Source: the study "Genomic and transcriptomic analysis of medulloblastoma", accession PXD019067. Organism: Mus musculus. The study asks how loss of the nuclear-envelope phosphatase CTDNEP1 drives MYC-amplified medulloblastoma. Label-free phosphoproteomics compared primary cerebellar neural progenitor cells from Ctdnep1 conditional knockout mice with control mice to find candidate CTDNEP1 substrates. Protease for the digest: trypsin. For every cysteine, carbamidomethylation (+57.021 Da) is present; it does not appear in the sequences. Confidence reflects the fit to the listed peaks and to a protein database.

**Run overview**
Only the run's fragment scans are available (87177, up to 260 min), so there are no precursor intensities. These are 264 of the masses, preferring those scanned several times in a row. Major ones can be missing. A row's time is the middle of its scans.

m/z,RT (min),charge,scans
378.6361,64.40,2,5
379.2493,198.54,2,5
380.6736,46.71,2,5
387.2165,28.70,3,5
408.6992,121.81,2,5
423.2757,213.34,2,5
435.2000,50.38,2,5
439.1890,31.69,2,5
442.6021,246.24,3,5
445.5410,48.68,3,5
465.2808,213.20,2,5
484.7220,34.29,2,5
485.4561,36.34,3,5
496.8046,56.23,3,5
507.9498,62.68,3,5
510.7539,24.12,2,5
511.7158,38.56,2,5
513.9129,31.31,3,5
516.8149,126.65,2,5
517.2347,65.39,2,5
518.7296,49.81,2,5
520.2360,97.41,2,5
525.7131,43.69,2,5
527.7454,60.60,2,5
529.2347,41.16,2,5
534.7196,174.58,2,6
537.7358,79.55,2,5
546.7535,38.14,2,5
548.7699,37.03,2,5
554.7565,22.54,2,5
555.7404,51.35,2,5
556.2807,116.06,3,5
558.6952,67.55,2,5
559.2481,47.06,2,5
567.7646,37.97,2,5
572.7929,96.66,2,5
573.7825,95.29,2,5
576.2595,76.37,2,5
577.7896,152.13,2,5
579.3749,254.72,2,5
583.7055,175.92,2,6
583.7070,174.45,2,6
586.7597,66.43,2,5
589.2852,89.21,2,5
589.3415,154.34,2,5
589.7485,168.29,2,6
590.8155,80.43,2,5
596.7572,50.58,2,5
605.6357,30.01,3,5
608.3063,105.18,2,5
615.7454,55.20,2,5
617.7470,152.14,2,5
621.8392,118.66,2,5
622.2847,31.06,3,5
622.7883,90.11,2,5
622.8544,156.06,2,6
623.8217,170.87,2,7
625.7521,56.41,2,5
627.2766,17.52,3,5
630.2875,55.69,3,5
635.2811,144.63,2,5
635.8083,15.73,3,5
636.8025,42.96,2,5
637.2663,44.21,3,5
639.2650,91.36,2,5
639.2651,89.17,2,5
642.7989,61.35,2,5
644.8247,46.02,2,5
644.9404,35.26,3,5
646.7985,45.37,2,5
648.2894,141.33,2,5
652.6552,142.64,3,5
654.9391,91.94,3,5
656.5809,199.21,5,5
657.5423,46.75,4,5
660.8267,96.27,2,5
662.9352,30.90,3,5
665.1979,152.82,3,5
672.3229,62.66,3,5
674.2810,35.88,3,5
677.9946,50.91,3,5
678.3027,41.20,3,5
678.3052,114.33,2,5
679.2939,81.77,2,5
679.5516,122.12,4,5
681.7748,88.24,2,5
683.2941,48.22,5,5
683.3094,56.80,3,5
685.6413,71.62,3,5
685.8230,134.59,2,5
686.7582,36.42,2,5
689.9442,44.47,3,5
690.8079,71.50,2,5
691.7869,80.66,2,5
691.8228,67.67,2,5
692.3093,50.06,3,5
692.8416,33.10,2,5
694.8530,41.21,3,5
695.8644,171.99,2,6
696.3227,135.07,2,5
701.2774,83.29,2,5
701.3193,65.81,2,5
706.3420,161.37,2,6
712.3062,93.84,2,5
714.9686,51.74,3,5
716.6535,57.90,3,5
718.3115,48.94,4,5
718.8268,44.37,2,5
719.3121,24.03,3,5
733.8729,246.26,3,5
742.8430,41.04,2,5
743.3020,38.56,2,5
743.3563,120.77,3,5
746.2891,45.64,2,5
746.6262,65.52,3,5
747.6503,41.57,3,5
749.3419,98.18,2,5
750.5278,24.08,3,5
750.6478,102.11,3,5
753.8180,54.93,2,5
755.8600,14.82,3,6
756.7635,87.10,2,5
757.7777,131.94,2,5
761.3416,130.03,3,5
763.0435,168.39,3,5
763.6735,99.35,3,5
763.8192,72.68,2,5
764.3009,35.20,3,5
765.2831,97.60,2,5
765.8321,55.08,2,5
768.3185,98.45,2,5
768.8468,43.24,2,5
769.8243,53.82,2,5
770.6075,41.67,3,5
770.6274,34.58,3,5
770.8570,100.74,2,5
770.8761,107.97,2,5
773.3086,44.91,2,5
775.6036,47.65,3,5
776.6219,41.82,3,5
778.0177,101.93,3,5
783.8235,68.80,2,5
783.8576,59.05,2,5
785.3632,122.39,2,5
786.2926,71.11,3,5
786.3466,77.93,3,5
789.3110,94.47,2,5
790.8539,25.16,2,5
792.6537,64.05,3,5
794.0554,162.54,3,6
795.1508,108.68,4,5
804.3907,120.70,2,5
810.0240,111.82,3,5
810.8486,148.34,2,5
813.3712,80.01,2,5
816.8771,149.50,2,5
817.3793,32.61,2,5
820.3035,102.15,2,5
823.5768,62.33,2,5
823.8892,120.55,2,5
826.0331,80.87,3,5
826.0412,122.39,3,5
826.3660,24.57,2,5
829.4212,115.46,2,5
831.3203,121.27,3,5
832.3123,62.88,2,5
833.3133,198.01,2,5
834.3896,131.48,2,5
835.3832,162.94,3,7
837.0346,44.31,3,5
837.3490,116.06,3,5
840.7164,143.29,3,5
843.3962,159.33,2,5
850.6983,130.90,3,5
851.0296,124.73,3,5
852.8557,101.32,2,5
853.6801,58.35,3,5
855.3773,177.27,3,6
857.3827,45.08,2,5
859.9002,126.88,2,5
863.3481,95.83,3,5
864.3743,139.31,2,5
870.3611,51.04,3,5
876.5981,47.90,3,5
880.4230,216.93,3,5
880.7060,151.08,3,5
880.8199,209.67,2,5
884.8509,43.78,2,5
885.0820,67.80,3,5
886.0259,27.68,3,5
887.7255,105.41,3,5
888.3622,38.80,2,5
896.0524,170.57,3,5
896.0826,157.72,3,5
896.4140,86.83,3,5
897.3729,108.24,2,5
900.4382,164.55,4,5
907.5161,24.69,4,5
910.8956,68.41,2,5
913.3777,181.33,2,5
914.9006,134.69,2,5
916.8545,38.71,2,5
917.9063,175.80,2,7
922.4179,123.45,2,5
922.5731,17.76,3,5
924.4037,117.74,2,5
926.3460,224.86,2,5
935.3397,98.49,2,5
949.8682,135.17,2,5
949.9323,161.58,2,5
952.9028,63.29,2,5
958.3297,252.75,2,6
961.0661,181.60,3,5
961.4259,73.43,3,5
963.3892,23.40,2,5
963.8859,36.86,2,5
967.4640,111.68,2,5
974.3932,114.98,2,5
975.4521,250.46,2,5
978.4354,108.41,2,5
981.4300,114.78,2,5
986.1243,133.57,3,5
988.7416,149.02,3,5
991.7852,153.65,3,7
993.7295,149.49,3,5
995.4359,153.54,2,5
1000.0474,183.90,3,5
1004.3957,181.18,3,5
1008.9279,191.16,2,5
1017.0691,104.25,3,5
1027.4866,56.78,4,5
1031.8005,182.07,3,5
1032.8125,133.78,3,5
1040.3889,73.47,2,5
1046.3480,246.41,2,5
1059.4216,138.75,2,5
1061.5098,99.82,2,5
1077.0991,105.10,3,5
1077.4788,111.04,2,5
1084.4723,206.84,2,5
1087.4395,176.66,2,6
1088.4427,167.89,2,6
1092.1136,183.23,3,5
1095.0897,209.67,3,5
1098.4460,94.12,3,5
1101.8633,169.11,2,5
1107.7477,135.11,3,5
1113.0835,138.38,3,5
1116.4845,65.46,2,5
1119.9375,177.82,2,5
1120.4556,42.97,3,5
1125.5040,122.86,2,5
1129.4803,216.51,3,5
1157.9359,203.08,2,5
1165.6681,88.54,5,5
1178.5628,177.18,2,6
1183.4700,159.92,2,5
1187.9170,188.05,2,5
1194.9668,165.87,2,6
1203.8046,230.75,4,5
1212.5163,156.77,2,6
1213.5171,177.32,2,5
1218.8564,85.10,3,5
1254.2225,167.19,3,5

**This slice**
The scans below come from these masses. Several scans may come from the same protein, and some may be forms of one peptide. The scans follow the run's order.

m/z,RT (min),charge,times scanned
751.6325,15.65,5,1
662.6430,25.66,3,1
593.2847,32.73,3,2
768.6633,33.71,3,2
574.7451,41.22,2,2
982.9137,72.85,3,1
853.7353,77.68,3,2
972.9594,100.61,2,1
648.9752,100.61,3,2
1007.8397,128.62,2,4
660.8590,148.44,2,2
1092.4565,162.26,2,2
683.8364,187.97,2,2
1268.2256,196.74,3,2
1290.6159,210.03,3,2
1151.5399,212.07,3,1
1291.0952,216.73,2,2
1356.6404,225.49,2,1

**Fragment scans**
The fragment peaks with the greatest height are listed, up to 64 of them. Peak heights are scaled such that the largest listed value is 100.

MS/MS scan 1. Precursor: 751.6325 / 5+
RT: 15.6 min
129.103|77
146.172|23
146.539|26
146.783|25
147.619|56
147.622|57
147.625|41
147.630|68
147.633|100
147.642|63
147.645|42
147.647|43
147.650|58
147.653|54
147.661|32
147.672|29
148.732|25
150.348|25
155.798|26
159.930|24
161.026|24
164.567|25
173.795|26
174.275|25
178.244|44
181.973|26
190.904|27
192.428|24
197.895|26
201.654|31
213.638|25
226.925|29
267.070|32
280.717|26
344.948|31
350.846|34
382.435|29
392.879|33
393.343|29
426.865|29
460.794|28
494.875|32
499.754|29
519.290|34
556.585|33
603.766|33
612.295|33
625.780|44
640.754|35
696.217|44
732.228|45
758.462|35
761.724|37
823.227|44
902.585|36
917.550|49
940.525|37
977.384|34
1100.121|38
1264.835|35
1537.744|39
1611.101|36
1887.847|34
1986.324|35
Top hit: unidentified

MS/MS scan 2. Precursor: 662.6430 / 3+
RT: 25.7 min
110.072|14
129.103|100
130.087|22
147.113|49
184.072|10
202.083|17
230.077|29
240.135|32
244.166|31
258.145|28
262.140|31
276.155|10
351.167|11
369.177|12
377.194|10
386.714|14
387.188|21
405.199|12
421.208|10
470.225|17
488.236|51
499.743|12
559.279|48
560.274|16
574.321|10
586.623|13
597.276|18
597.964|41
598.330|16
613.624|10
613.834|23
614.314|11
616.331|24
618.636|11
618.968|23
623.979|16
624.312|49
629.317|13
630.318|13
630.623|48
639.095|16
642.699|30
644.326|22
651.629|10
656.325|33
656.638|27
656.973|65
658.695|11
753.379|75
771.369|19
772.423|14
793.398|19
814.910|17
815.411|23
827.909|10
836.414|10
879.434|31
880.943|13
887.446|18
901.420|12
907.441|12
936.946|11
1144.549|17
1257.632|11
Top hit: QGANSRPVNQT(+79.97)PPPEGEK (prob. 0.90)
Protein: Tumor necrosis factor receptor superfamily member 16 (Ngfr, Q9Z0W1)
Annotation: y1-H2O at 129.103 | y1-NH3 at 130.087 | y1 at 147.113 | y2-H2O at 258.145 | y2 at 276.155 | y7^2 at 377.194 | int. PPPE at 421.208 | y5 at 559.279 | b6-NH3 at 597.276 | y6 at 656.325 | p-H2O^3 at 656.638 | p-NH3^3 at 656.973 | y7 at 753.379 | b8-NH3 at 793.398 | y8-H3PO4 at 836.414 | b9-NH3 at 907.441

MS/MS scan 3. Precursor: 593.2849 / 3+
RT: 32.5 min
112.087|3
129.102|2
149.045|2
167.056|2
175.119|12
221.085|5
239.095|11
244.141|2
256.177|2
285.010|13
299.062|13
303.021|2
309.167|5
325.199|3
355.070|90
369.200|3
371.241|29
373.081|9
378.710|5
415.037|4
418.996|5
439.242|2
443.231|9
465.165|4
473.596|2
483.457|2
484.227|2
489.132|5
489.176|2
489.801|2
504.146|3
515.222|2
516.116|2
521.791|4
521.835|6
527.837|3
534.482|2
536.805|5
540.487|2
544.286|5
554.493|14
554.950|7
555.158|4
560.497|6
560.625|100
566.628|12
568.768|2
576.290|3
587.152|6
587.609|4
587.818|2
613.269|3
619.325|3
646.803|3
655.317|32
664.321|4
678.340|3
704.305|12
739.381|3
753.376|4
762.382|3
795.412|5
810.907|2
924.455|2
Top hit: RVS(+79.97)NIQDENRDPVR (prob. 0.99)
Protein: Inner centromere protein (Incenp, Q9WU62)
Annotation: imm R-NH3 at 112.087 | y1 at 175.119 | b2 at 256.177 | b3-H3PO4 at 325.199 | y3 at 371.241 | y6^2 at 378.710 | b4-H3PO4 at 439.242 | y7^2 at 443.231 | int. DENR at 515.222 | p-H3PO4^3 at 560.625 | p-NH3^3 at 587.609 | b11-H3PO4^2 at 655.317 | y11^2 at 678.340 | b11^2 at 704.305 | y6-NH3 at 739.381 | b13-H3PO4^2 at 753.376 | y13-H3PO4^2 at 762.382 | b7-H3PO4 at 795.412 | b8-H3PO4 at 924.455

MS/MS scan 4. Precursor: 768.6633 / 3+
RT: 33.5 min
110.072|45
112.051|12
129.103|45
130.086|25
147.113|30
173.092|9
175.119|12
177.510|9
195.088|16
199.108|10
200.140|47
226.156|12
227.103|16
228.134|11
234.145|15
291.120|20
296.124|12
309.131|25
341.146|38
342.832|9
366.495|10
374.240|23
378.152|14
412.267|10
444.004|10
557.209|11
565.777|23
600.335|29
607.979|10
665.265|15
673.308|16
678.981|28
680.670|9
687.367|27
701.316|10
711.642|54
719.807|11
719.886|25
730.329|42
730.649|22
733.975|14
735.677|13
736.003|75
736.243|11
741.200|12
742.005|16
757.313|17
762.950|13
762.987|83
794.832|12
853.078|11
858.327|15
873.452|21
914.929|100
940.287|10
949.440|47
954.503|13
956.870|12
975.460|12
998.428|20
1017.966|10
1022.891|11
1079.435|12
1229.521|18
Top hit: NGHS(+79.97)PERPTASDCQSPENIK (prob. 0.99)
Protein: Golgin A2 (Golga2, A0A6I8MX07)
Annotation: imm H at 110.072 | y1-H2O at 129.103 | y1-NH3 at 130.086 | y1 at 147.113 | int. TA at 173.092 | int. GH at 195.088 | int. PT at 199.108 | int. NI-CO at 200.140 | int. PE at 227.103 | int. NI at 228.134 | b3-H2O at 291.120 | b3 at 309.131 | int. PEN at 341.146 | y3 at 374.240 | b4-H3PO4 at 378.152 | y5 at 600.335 | b12^2 at 665.265 | y6 at 687.367 | y18^3 at 711.642 | y19^3 at 730.649 | p-H3PO4^3 at 736.003 | p-NH3^3 at 762.987 | b7 at 858.327 | y16^2 at 914.929 | y17-H3PO4^2 at 949.440 | b17-H2O^2 at 956.870 | y8 at 975.460 | y17^2 at 998.428 | y18-H3PO4^2 at 1017.966 | b18^2 at 1022.891 | b19^2 at 1079.435

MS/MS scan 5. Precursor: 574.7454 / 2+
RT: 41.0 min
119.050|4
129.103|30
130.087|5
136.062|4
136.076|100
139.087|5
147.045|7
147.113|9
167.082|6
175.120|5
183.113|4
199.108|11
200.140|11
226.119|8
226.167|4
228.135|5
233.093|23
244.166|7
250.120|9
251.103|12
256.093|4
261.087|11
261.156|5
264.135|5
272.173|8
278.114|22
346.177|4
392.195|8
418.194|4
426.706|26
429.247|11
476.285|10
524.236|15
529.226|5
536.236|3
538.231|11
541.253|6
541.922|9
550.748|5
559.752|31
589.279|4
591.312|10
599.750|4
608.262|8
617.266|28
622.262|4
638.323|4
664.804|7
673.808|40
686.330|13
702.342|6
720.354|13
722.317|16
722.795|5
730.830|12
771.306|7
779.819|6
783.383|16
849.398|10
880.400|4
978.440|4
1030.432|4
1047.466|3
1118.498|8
Top hit: TPS(+79.97)PPCPANK (prob. 0.99)
Protein: Inner centromere protein (Incenp, Q9WU62)
Annotation: y1-H2O at 129.103 | y1-NH3 at 130.087 | y1 at 147.113 | b2 at 199.108 | y2 at 261.156 | y7^2 at 392.195 | y8-H3PO4^2 at 426.706 | y4 at 429.247 | y5 at 589.279 | b6-H3PO4 at 622.262 | y6 at 686.330 | y7 at 783.383

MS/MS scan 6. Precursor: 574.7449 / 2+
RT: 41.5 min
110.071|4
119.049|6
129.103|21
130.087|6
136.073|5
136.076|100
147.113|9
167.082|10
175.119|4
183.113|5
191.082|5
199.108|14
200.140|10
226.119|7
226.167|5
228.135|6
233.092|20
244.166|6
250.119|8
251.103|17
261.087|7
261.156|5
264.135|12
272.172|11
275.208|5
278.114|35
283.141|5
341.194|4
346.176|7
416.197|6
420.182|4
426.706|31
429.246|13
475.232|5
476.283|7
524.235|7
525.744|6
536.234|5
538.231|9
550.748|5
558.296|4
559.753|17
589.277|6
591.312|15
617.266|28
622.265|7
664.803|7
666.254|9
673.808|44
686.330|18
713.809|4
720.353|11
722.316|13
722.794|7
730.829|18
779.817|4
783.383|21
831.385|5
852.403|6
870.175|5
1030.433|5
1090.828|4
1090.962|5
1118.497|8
Same precursor as scan 5 and at about the same time. The peaks in common include scan 5's b2, y1, y2, y4, y5, y6 and y7.
Top hit: TPS(+79.97)PPCPANK (prob. 0.99)
Protein: Inner centromere protein (Incenp, Q9WU62)
Annotation: y1-H2O at 129.103 | y1-NH3 at 130.087 | y1 at 147.113 | b2 at 199.108 | y2 at 261.156 | y8-H3PO4^2 at 426.706 | y4 at 429.246 | y9-H3PO4^2 at 475.232 | y5 at 589.277 | b6-H3PO4 at 622.265 | y6 at 686.330 | y7 at 783.383 | y8-H3PO4 at 852.403

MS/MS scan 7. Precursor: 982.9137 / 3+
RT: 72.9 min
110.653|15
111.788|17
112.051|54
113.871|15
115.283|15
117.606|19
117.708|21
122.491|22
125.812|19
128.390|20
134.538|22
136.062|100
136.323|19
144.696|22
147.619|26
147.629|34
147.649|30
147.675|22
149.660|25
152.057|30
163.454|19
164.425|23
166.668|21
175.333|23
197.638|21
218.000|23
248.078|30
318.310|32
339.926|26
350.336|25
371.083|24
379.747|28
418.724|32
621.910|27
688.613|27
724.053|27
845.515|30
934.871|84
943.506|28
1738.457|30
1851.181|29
Top hit: no reliable match

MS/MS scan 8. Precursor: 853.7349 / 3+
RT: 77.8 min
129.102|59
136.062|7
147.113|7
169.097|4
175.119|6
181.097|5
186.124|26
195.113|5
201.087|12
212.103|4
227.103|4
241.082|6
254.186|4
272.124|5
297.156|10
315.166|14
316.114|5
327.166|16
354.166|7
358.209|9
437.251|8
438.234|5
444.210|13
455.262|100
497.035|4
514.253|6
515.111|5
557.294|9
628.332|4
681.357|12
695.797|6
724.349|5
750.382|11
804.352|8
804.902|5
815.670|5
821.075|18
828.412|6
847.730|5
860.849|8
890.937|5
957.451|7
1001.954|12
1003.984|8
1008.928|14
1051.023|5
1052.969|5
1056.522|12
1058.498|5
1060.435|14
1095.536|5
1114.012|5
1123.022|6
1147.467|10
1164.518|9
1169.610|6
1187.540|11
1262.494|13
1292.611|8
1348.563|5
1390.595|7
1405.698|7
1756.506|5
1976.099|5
Top hit: GKEELAEAEVIKDSPDS(+79.97)PEPPNK (prob. 0.98)
Protein: Integrator complex subunit 13 (IntS13, Q8QZV7)
Annotation: y1-H2O at 129.102 | y1 at 147.113 | b2-NH3 at 169.097 | b2 at 186.124 | int. PP at 195.113 | int. AE at 201.087 | int. PN at 212.103 | int. PE at 227.103 | int. AEA at 272.124 | b3-H2O at 297.156 | b3 at 315.166 | y3 at 358.209 | y4-H2O at 437.251 | y4-NH3 at 438.234 | b4 at 444.210 | y4 at 455.262 | b5 at 557.294 | b6 at 628.332 | y6 at 681.357 | y12^2 at 695.797 | b14^2 at 750.382 | p-H3PO4^3 at 821.075 | b8 at 828.412 | p-H2O^3 at 847.730 | b17-H3PO4^2 at 890.937 | b9 at 957.451 | y18^2 at 1001.954 | b19-H3PO4^2 at 1003.984 | b19^2 at 1052.969 | b10 at 1056.522 | y19^2 at 1058.498 | y9 at 1060.435 | y20-H2O^2 at 1114.012 | y20^2 at 1123.022 | y10 at 1147.467 | y11-H3PO4 at 1164.518 | b11 at 1169.610 | y21^2 at 1187.540 | y11 at 1262.494 | y12-H3PO4 at 1292.611 | y12 at 1390.595 | y13-H3PO4 at 1405.698

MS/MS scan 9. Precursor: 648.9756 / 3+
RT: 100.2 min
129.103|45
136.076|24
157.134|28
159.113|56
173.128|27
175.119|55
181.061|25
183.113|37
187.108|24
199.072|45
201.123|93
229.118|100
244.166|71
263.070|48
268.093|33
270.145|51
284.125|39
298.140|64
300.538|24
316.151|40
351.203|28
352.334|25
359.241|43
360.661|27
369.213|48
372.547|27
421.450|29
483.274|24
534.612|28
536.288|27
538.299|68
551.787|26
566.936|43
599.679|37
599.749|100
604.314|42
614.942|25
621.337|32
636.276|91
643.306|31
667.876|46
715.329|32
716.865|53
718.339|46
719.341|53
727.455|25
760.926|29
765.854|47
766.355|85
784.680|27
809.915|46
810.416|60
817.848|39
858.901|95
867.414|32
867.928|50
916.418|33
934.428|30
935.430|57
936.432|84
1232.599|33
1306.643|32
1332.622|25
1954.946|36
Top hit: LDSVTVNSLKAT(+79.97)PQS(+79.97)PK (prob. 0.85); or LDSVTVNS(+79.97)LKATPQS(+79.97)PK (prob. 0.15)
Same sequence; the site is what is uncertain.
Protein: Inner centromere protein (Incenp, Q9WU62)
Annotation for the first candidate: y1-H2O at 129.103 | a2 at 201.123 | b2 at 229.118 | y2 at 244.166 | b3-H2O at 298.140 | b3 at 316.151 | y5-H3PO4 at 538.299 | y5 at 636.276 | p-NH3^3 at 643.306 | y12^2 at 715.329 | y13-H3PO4^2 at 716.865 | y13^2 at 765.854 | y13^2+i at 766.355 | y15-H3PO4^2 at 809.915 | y15-H3PO4^2+i at 810.416 | y15^2 at 858.901 | y16^2 at 916.418 | y11-H3PO4 at 1232.599

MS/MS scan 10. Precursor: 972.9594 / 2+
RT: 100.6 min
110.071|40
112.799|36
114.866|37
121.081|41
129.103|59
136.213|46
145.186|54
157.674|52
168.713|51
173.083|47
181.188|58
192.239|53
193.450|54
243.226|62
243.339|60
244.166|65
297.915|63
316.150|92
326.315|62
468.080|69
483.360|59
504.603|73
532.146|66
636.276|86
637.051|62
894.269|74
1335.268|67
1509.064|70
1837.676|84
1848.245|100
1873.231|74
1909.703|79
Top hit: LDSVTVNSLKAT(+79.97)PQS(+79.97)PK (prob. 0.45); or LDSVTVNS(+79.97)LKATPQS(+79.97)PK (prob. 0.10); or LDSVT(+79.97)VNSLKATPQS(+79.97)PK (prob. 0.05)
Same sequence; the site is what is uncertain.
Protein: Inner centromere protein (Incenp, Q9WU62), if the peptide is right
Annotation for the first candidate: y1-H2O at 129.103 | y2 at 244.166 | b3 at 316.150 | y5 at 636.276

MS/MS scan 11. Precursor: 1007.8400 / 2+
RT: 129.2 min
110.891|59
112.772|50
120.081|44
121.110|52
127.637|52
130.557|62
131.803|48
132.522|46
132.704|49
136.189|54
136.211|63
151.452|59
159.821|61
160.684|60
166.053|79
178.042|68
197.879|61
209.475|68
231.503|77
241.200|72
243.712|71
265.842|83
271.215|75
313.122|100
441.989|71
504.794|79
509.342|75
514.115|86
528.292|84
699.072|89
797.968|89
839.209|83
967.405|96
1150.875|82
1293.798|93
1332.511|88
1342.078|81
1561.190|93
Top hit: VENMSSNQDGNDS(+79.97)DEFM(+15.99) (prob. 0.25); or VENMSS(+79.97)NQDGNDSDEFM(+15.99) (prob. 0.20); or VENMS(+79.97)SNQDGNDSDEFM(+15.99) (prob. 0.15)
Same sequence; the site is what is uncertain.
Protein: Coiled-coil domain-containing protein 25 (Ccdc25, Q78PG9), if the peptide is right
Annotation for the first candidate: imm F at 120.081 | y1 at 166.053 | y2 at 313.122 | y6 at 839.209

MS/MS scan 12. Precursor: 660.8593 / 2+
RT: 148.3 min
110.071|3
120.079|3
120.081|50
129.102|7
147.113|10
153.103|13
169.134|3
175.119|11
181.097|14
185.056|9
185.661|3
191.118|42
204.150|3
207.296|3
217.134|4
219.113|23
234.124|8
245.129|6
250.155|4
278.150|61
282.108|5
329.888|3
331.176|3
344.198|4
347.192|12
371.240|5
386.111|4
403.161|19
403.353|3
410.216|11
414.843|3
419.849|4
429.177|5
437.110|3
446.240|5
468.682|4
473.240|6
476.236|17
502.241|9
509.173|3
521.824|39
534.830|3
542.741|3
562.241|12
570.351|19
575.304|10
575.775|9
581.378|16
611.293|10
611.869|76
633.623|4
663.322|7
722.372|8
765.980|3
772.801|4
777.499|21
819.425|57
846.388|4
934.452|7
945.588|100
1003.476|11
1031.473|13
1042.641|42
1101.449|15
Top hit: T(+79.97)PPPAPVPIPVR (prob. 0.99)
Protein: Transcription initiation factor TFIID subunit 3 (Taf3, Q5HZG4)
Annotation: y1 at 175.119 | b2-H3PO4 at 181.097 | b3-H3PO4 at 278.150 | y3 at 371.240 | b5-H3PO4 at 446.240 | y10^2 at 521.824 | y11^2 at 570.351 | y5 at 581.378 | p-H3PO4^2 at 611.869 | y7 at 777.499 | y9 at 945.588 | y10 at 1042.641

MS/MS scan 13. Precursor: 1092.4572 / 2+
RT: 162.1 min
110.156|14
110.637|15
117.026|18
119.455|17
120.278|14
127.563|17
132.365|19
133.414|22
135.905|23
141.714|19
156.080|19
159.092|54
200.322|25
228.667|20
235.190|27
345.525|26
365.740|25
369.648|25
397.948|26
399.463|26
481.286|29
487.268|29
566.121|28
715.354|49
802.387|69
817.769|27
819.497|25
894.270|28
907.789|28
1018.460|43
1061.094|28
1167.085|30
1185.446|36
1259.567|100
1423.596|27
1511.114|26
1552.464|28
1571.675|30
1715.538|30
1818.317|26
Top hit: ASWGLQDS(+79.97)PGSTDSPWQER (prob. 0.90)
Protein: Inner centromere protein (Incenp, Q9WU62)
Annotation: imm W at 159.092 | y5 at 715.354 | y6 at 802.387 | y8 at 1018.460 | y11 at 1259.567 | y14-H3PO4 at 1571.675

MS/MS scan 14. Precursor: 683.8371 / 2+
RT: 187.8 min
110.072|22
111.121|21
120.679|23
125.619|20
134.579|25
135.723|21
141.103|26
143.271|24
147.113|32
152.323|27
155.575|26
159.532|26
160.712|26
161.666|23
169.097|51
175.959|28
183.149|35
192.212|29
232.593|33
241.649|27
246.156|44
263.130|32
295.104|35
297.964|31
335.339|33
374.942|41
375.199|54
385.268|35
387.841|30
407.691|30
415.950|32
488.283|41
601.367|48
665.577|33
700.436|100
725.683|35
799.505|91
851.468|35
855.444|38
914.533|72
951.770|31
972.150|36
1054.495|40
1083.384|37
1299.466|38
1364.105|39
Top hit: GDS(+79.97)LDVVLLEAR (prob. 0.99)
Protein: Transcription initiation factor TFIID subunit 3 (Taf3, Q5HZG4)
Annotation: y2 at 246.156 | y3 at 375.199 | y4 at 488.283 | y5 at 601.367 | y6 at 700.436 | y7 at 799.505 | y8 at 914.533

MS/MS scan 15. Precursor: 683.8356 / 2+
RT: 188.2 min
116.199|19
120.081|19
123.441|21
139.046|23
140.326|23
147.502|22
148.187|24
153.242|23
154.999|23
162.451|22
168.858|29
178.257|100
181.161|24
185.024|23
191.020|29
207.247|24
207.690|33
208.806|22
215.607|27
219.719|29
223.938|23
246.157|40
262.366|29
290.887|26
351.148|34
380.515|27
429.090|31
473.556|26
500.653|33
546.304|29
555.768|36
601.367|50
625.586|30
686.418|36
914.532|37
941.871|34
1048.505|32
Same precursor as scan 14 and at about the same time. Recurring here: scan 14's y2, y5 and y8.
Top hit: GDS(+79.97)LDVVLLEAR (prob. 0.90)
Protein: Transcription initiation factor TFIID subunit 3 (Taf3, Q5HZG4)
Annotation: y2 at 246.157 | y5 at 601.367 | y8 at 914.532

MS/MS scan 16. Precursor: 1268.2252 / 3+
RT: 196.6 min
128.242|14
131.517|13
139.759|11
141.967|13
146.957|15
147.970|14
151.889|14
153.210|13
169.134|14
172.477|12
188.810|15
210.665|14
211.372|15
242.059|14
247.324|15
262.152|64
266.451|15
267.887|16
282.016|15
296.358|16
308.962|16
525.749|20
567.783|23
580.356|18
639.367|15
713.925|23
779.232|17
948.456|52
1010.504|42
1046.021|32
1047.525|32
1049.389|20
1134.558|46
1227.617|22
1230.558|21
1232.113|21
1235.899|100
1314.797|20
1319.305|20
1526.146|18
Top hit: ADS(+79.97)PHVS(+79.97)GNEADTASLAPVDSSSSLLSVSHALYDSR (prob. 0.40); or ADS(+79.97)PHVSGNEADTAS(+79.97)LAPVDSSSSLLSVSHALYDSR (prob. 0.05); or ADS(+79.97)PHVSGNEADT(+79.97)ASLAPVDSSSSLLSVSHALYDSR (prob. 0.05)
Same sequence; the site is what is uncertain.
Protein: GATOR2 complex protein WDR24 (Wdr24, Q8CFJ9), if the peptide is right
Annotation for the first candidate: y2 at 262.152 | y10^2 at 567.783 | y8 at 948.456 | y19^2 at 1010.504 | y20^2 at 1046.021 | y9 at 1047.525 | y10 at 1134.558

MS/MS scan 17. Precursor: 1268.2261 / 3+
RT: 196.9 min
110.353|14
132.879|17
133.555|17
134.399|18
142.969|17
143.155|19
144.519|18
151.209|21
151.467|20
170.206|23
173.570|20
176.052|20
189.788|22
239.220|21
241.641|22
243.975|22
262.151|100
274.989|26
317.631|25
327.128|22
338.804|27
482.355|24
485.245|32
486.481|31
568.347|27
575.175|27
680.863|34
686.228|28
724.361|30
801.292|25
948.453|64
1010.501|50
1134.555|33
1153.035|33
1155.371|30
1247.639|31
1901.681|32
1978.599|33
Top hit: ADS(+79.97)PHVS(+79.97)GNEADTASLAPVDSSSSLLSVSHALYDSR (prob. 0.20); or ADS(+79.97)PHVSGNEADTAS(+79.97)LAPVDSSSSLLSVSHALYDSR (prob. 0.20); or ADS(+79.97)PHVSGNEADT(+79.97)ASLAPVDSSSSLLSVSHALYDSR (prob. 0.10)
Same sequence; the site is what is uncertain.
Protein: GATOR2 complex protein WDR24 (Wdr24, Q8CFJ9), if the peptide is right
Annotation for the first candidate: y2 at 262.151 | y12^2 at 680.863 | y6 at 724.361 | y8 at 948.453 | y19^2 at 1010.501 | y10 at 1134.555 | y11 at 1247.639

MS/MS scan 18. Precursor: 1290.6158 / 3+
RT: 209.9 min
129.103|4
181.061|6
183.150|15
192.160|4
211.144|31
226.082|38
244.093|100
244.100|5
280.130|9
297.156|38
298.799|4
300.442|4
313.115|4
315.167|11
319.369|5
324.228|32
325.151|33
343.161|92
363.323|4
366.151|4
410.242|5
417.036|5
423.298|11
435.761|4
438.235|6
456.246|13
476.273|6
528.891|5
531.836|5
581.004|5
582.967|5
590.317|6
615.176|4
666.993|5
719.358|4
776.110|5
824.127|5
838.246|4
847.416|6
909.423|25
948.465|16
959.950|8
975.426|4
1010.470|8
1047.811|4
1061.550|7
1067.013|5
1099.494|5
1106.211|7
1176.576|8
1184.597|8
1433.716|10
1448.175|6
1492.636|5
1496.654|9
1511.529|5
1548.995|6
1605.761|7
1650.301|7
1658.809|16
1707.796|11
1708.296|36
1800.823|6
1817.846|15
Top hit: ENVIPLLVTS(+79.97)NSDQFLTTPDGDEKDITQENSELK (prob. 0.40); or ENVIPLLVT(+79.97)SNSDQFLTTPDGDEKDITQENSELK (prob. 0.30); or ENVIPLLVTSNS(+79.97)DQFLTTPDGDEKDITQENSELK (prob. 0.30)
Same sequence; the site is what is uncertain.
Protein: Transmembrane anterior posterior transformation protein 1 (Tapt1, Q4VBD2)
Annotation for the first candidate: y1-H2O at 129.103 | int. IP-CO at 183.150 | int. IP at 211.144 | b2-H2O at 226.082 | b2 at 244.093 | a3 at 315.167 | int. IPL at 324.228 | b3-H2O at 325.151 | b3 at 343.161 | int. VIPL at 423.298 | b4-H2O at 438.235 | b4 at 456.246 | y4 at 476.273 | y5 at 590.317 | y6 at 719.358 | y7 at 847.416 | y16^2 at 909.423 | y8 at 948.465 | y17^2 at 959.950 | y18^2 at 1010.470 | y9 at 1061.550 | y19^2 at 1067.013 | y10 at 1176.576 | y12 at 1433.716 | y26^2 at 1496.654 | y14 at 1605.761 | y30-H3PO4^2 at 1658.809 | y30^2 at 1707.796 | y30^2+i at 1708.296 | y16-NH3 at 1800.823 | y16 at 1817.846

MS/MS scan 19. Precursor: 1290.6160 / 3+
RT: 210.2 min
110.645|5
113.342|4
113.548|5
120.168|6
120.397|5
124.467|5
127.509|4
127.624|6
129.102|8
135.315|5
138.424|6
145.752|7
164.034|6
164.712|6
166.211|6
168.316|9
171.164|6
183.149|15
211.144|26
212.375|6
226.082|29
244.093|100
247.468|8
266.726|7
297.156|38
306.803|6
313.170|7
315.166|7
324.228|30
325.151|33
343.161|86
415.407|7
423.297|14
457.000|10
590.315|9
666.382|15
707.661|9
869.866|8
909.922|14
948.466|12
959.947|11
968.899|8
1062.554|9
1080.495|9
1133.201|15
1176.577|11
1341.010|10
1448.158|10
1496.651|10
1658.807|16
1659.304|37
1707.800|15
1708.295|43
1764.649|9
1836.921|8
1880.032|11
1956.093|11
Top hit: ENVIPLLVTS(+79.97)NSDQFLTTPDGDEKDITQENSELK (prob. 0.25); or ENVIPLLVTSNS(+79.97)DQFLTTPDGDEKDITQENSELK (prob. 0.20); or ENVIPLLVTSNSDQFLT(+79.97)TPDGDEKDITQENSELK (prob. 0.20); or ENVIPLLVT(+79.97)SNSDQFLTTPDGDEKDITQENSELK (prob. 0.15)
Same sequence; the site is what is uncertain.
Protein: Transmembrane anterior posterior transformation protein 1 (Tapt1, Q4VBD2), if the peptide is right
Annotation for the first candidate: y1-H2O at 129.102 | int. IP-CO at 183.149 | int. IP at 211.144 | b2-H2O at 226.082 | b2 at 244.093 | a3 at 315.166 | int. IPL at 324.228 | b3-H2O at 325.151 | b3 at 343.161 | int. VIPL at 423.297 | y5 at 590.315 | b6 at 666.382 | y8 at 948.466 | y17^2 at 959.947 | y10 at 1176.577 | y26^2 at 1496.651 | y30-H3PO4^2 at 1658.807 | y30-H3PO4^2+i at 1659.304 | y30^2 at 1707.800 | y30^2+i at 1708.295

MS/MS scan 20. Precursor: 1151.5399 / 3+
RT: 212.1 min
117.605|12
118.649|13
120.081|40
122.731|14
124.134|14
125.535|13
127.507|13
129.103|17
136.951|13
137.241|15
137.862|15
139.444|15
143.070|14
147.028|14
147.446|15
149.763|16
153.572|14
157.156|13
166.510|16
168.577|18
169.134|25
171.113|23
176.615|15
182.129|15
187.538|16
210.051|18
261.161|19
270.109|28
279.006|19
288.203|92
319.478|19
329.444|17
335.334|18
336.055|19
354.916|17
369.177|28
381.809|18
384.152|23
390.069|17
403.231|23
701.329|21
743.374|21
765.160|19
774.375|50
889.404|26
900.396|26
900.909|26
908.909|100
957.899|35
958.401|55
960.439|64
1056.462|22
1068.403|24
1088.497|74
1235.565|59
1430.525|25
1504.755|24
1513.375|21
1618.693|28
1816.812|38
Top hit: FLAVSQNPGDVLTPVPTGS(+79.97)QEFGAADQQDDLR (prob. 0.80); or FLAVSQNPGDVLTPVPT(+79.97)GSQEFGAADQQDDLR (prob. 0.10)
Same sequence; the site is what is uncertain.
Protein: Golgin A2 (Golga2, A0A6I8MX07)
Annotation for the first candidate: imm F at 120.081 | int. AV at 171.113 | b2 at 261.161 | int. PGD at 270.109 | y2 at 288.203 | int. PGDV at 369.177 | int. NPGD at 384.152 | y3 at 403.231 | b7-NH3 at 743.374 | y6 at 774.375 | y7 at 889.404 | y17-H3PO4^2 at 908.909 | y17^2 at 957.899 | y17^2+i at 958.401 | y8 at 960.439 | y10 at 1088.497 | y11 at 1235.565 | y17-H3PO4 at 1816.812

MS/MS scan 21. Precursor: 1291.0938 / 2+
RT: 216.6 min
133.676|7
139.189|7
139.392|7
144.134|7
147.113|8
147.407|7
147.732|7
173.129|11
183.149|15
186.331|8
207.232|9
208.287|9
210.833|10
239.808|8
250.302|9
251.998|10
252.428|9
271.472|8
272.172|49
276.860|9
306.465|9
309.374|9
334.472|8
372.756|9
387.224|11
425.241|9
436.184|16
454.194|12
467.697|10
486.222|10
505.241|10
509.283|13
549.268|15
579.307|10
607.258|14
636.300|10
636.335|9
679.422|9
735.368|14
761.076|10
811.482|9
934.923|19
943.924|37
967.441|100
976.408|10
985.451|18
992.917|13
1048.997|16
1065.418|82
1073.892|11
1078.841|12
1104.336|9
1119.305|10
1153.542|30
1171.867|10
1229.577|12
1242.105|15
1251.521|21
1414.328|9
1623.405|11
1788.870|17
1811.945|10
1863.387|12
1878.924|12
Top hit: SLVSPIPS(+79.97)PTGTISVPNSCPAS(+79.97)PR (prob. 0.70); or SLVSPIPSPTGT(+79.97)ISVPNSCPAS(+79.97)PR (prob. 0.10); or SLVSPIPSPT(+79.97)GTISVPNSCPAS(+79.97)PR (prob. 0.10)
Same sequence; the site is what is uncertain.
Protein: Forkhead box protein K1 (Foxk1, P42128)
Annotation for the first candidate: a2 at 173.129 | y2 at 272.172 | b4 at 387.224 | y5-H3PO4 at 509.283 | y5 at 607.258 | y18-H3PO4^2 at 943.924 | y9-H3PO4 at 967.441 | y18^2 at 992.917 | y20-H3PO4^2 at 1048.997 | y9 at 1065.418 | y11-H3PO4 at 1153.542 | p-H3PO4^2 at 1242.105 | y11 at 1251.521

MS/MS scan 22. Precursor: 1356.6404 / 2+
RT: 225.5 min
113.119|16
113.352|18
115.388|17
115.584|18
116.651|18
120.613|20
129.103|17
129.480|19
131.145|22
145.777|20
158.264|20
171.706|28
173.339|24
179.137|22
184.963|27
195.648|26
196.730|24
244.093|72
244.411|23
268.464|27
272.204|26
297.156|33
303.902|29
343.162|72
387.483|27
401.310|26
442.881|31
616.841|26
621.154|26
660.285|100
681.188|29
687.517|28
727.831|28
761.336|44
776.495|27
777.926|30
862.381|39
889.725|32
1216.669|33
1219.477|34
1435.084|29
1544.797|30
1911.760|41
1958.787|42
Top hit: ENVIPLLVTSNS(+79.97)DQFLTTPDGDEK (prob. 0.30); or ENVIPLLVTS(+79.97)NSDQFLTTPDGDEK (prob. 0.20); or ENVIPLLVT(+79.97)SNSDQFLTTPDGDEK (prob. 0.10)
Same sequence; the site is what is uncertain.
Protein: Transmembrane anterior posterior transformation protein 1 (Tapt1, Q4VBD2), if the peptide is right
Annotation for the first candidate: y1-H2O at 129.103 | b2 at 244.093 | b3 at 343.162 | y6 at 660.285 | y7 at 761.336 | y8 at 862.381

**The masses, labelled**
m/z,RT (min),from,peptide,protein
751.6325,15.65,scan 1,unknown,-
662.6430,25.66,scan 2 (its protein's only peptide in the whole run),QGANSRPVNQT(+79.97)PPPEGEK,Ngfr (rests on one peptide)
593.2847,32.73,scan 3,RVS(+79.97)NIQDENRDPVR,Incenp
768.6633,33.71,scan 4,NGHS(+79.97)PERPTASDCQSPENIK,Golga2
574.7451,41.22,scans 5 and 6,TPS(+79.97)PPCPANK,Incenp
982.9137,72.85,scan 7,unknown,-
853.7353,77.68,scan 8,GKEELAEAEVIKDSPDS(+79.97)PEPPNK,IntS13
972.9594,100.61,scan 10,LDSVTVNSLKAT(+79.97)PQS(+79.97)PK (only a guess),"Incenp, if the peptide is right"
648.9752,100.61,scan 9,LDSVTVNSLKAT(+79.97)PQS(+79.97)PK (site uncertain),Incenp
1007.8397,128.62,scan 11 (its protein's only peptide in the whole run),VENMSSNQDGNDS(+79.97)DEFM(+15.99) (only a guess),"Ccdc25, if the peptide is right (rests on one peptide)"
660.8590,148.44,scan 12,T(+79.97)PPPAPVPIPVR,Taf3
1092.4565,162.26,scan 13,ASWGLQDS(+79.97)PGSTDSPWQER,Incenp
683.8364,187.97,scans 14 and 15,GDS(+79.97)LDVVLLEAR,Taf3
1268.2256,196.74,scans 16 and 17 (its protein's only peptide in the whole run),ADS(+79.97)PHVS(+79.97)GNEADTASLAPVDSSSSLLSVSHALYDSR (only a guess),"Wdr24, if the peptide is right (rests on one peptide)"
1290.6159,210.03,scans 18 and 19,ENVIPLLVTS(+79.97)NSDQFLTTPDGDEKDITQENSELK (site uncertain),Tapt1
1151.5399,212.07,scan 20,FLAVSQNPGDVLTPVPTGS(+79.97)QEFGAADQQDDLR (site uncertain),Golga2
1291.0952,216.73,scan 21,SLVSPIPS(+79.97)PTGTISVPNSCPAS(+79.97)PR (site uncertain),Foxk1
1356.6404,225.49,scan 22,ENVIPLLVTSNS(+79.97)DQFLTTPDGDEK (only a guess),"Tapt1, if the peptide is right"

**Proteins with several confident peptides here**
- Scans 3, 5, 6, 9 and 13: 4 peptides of Inner centromere protein (Incenp, Q9WU62). These scans cover residues 70-83, 204-220, 238-256 and 452-461 of its 880 residues. Scan 10 may belong here too.
- Scans 4 and 20: 2 peptides of Golgin A2 (Golga2, A0A6I8MX07). These scans cover residues 52-71 and 927-958 of its 1026 residues.
- Scans 12, 14 and 15: 2 peptides of Transcription initiation factor TFIID subunit 3 (Taf3, Q5HZG4). These scans cover residues 202-213 and 797-808 of its 932 residues.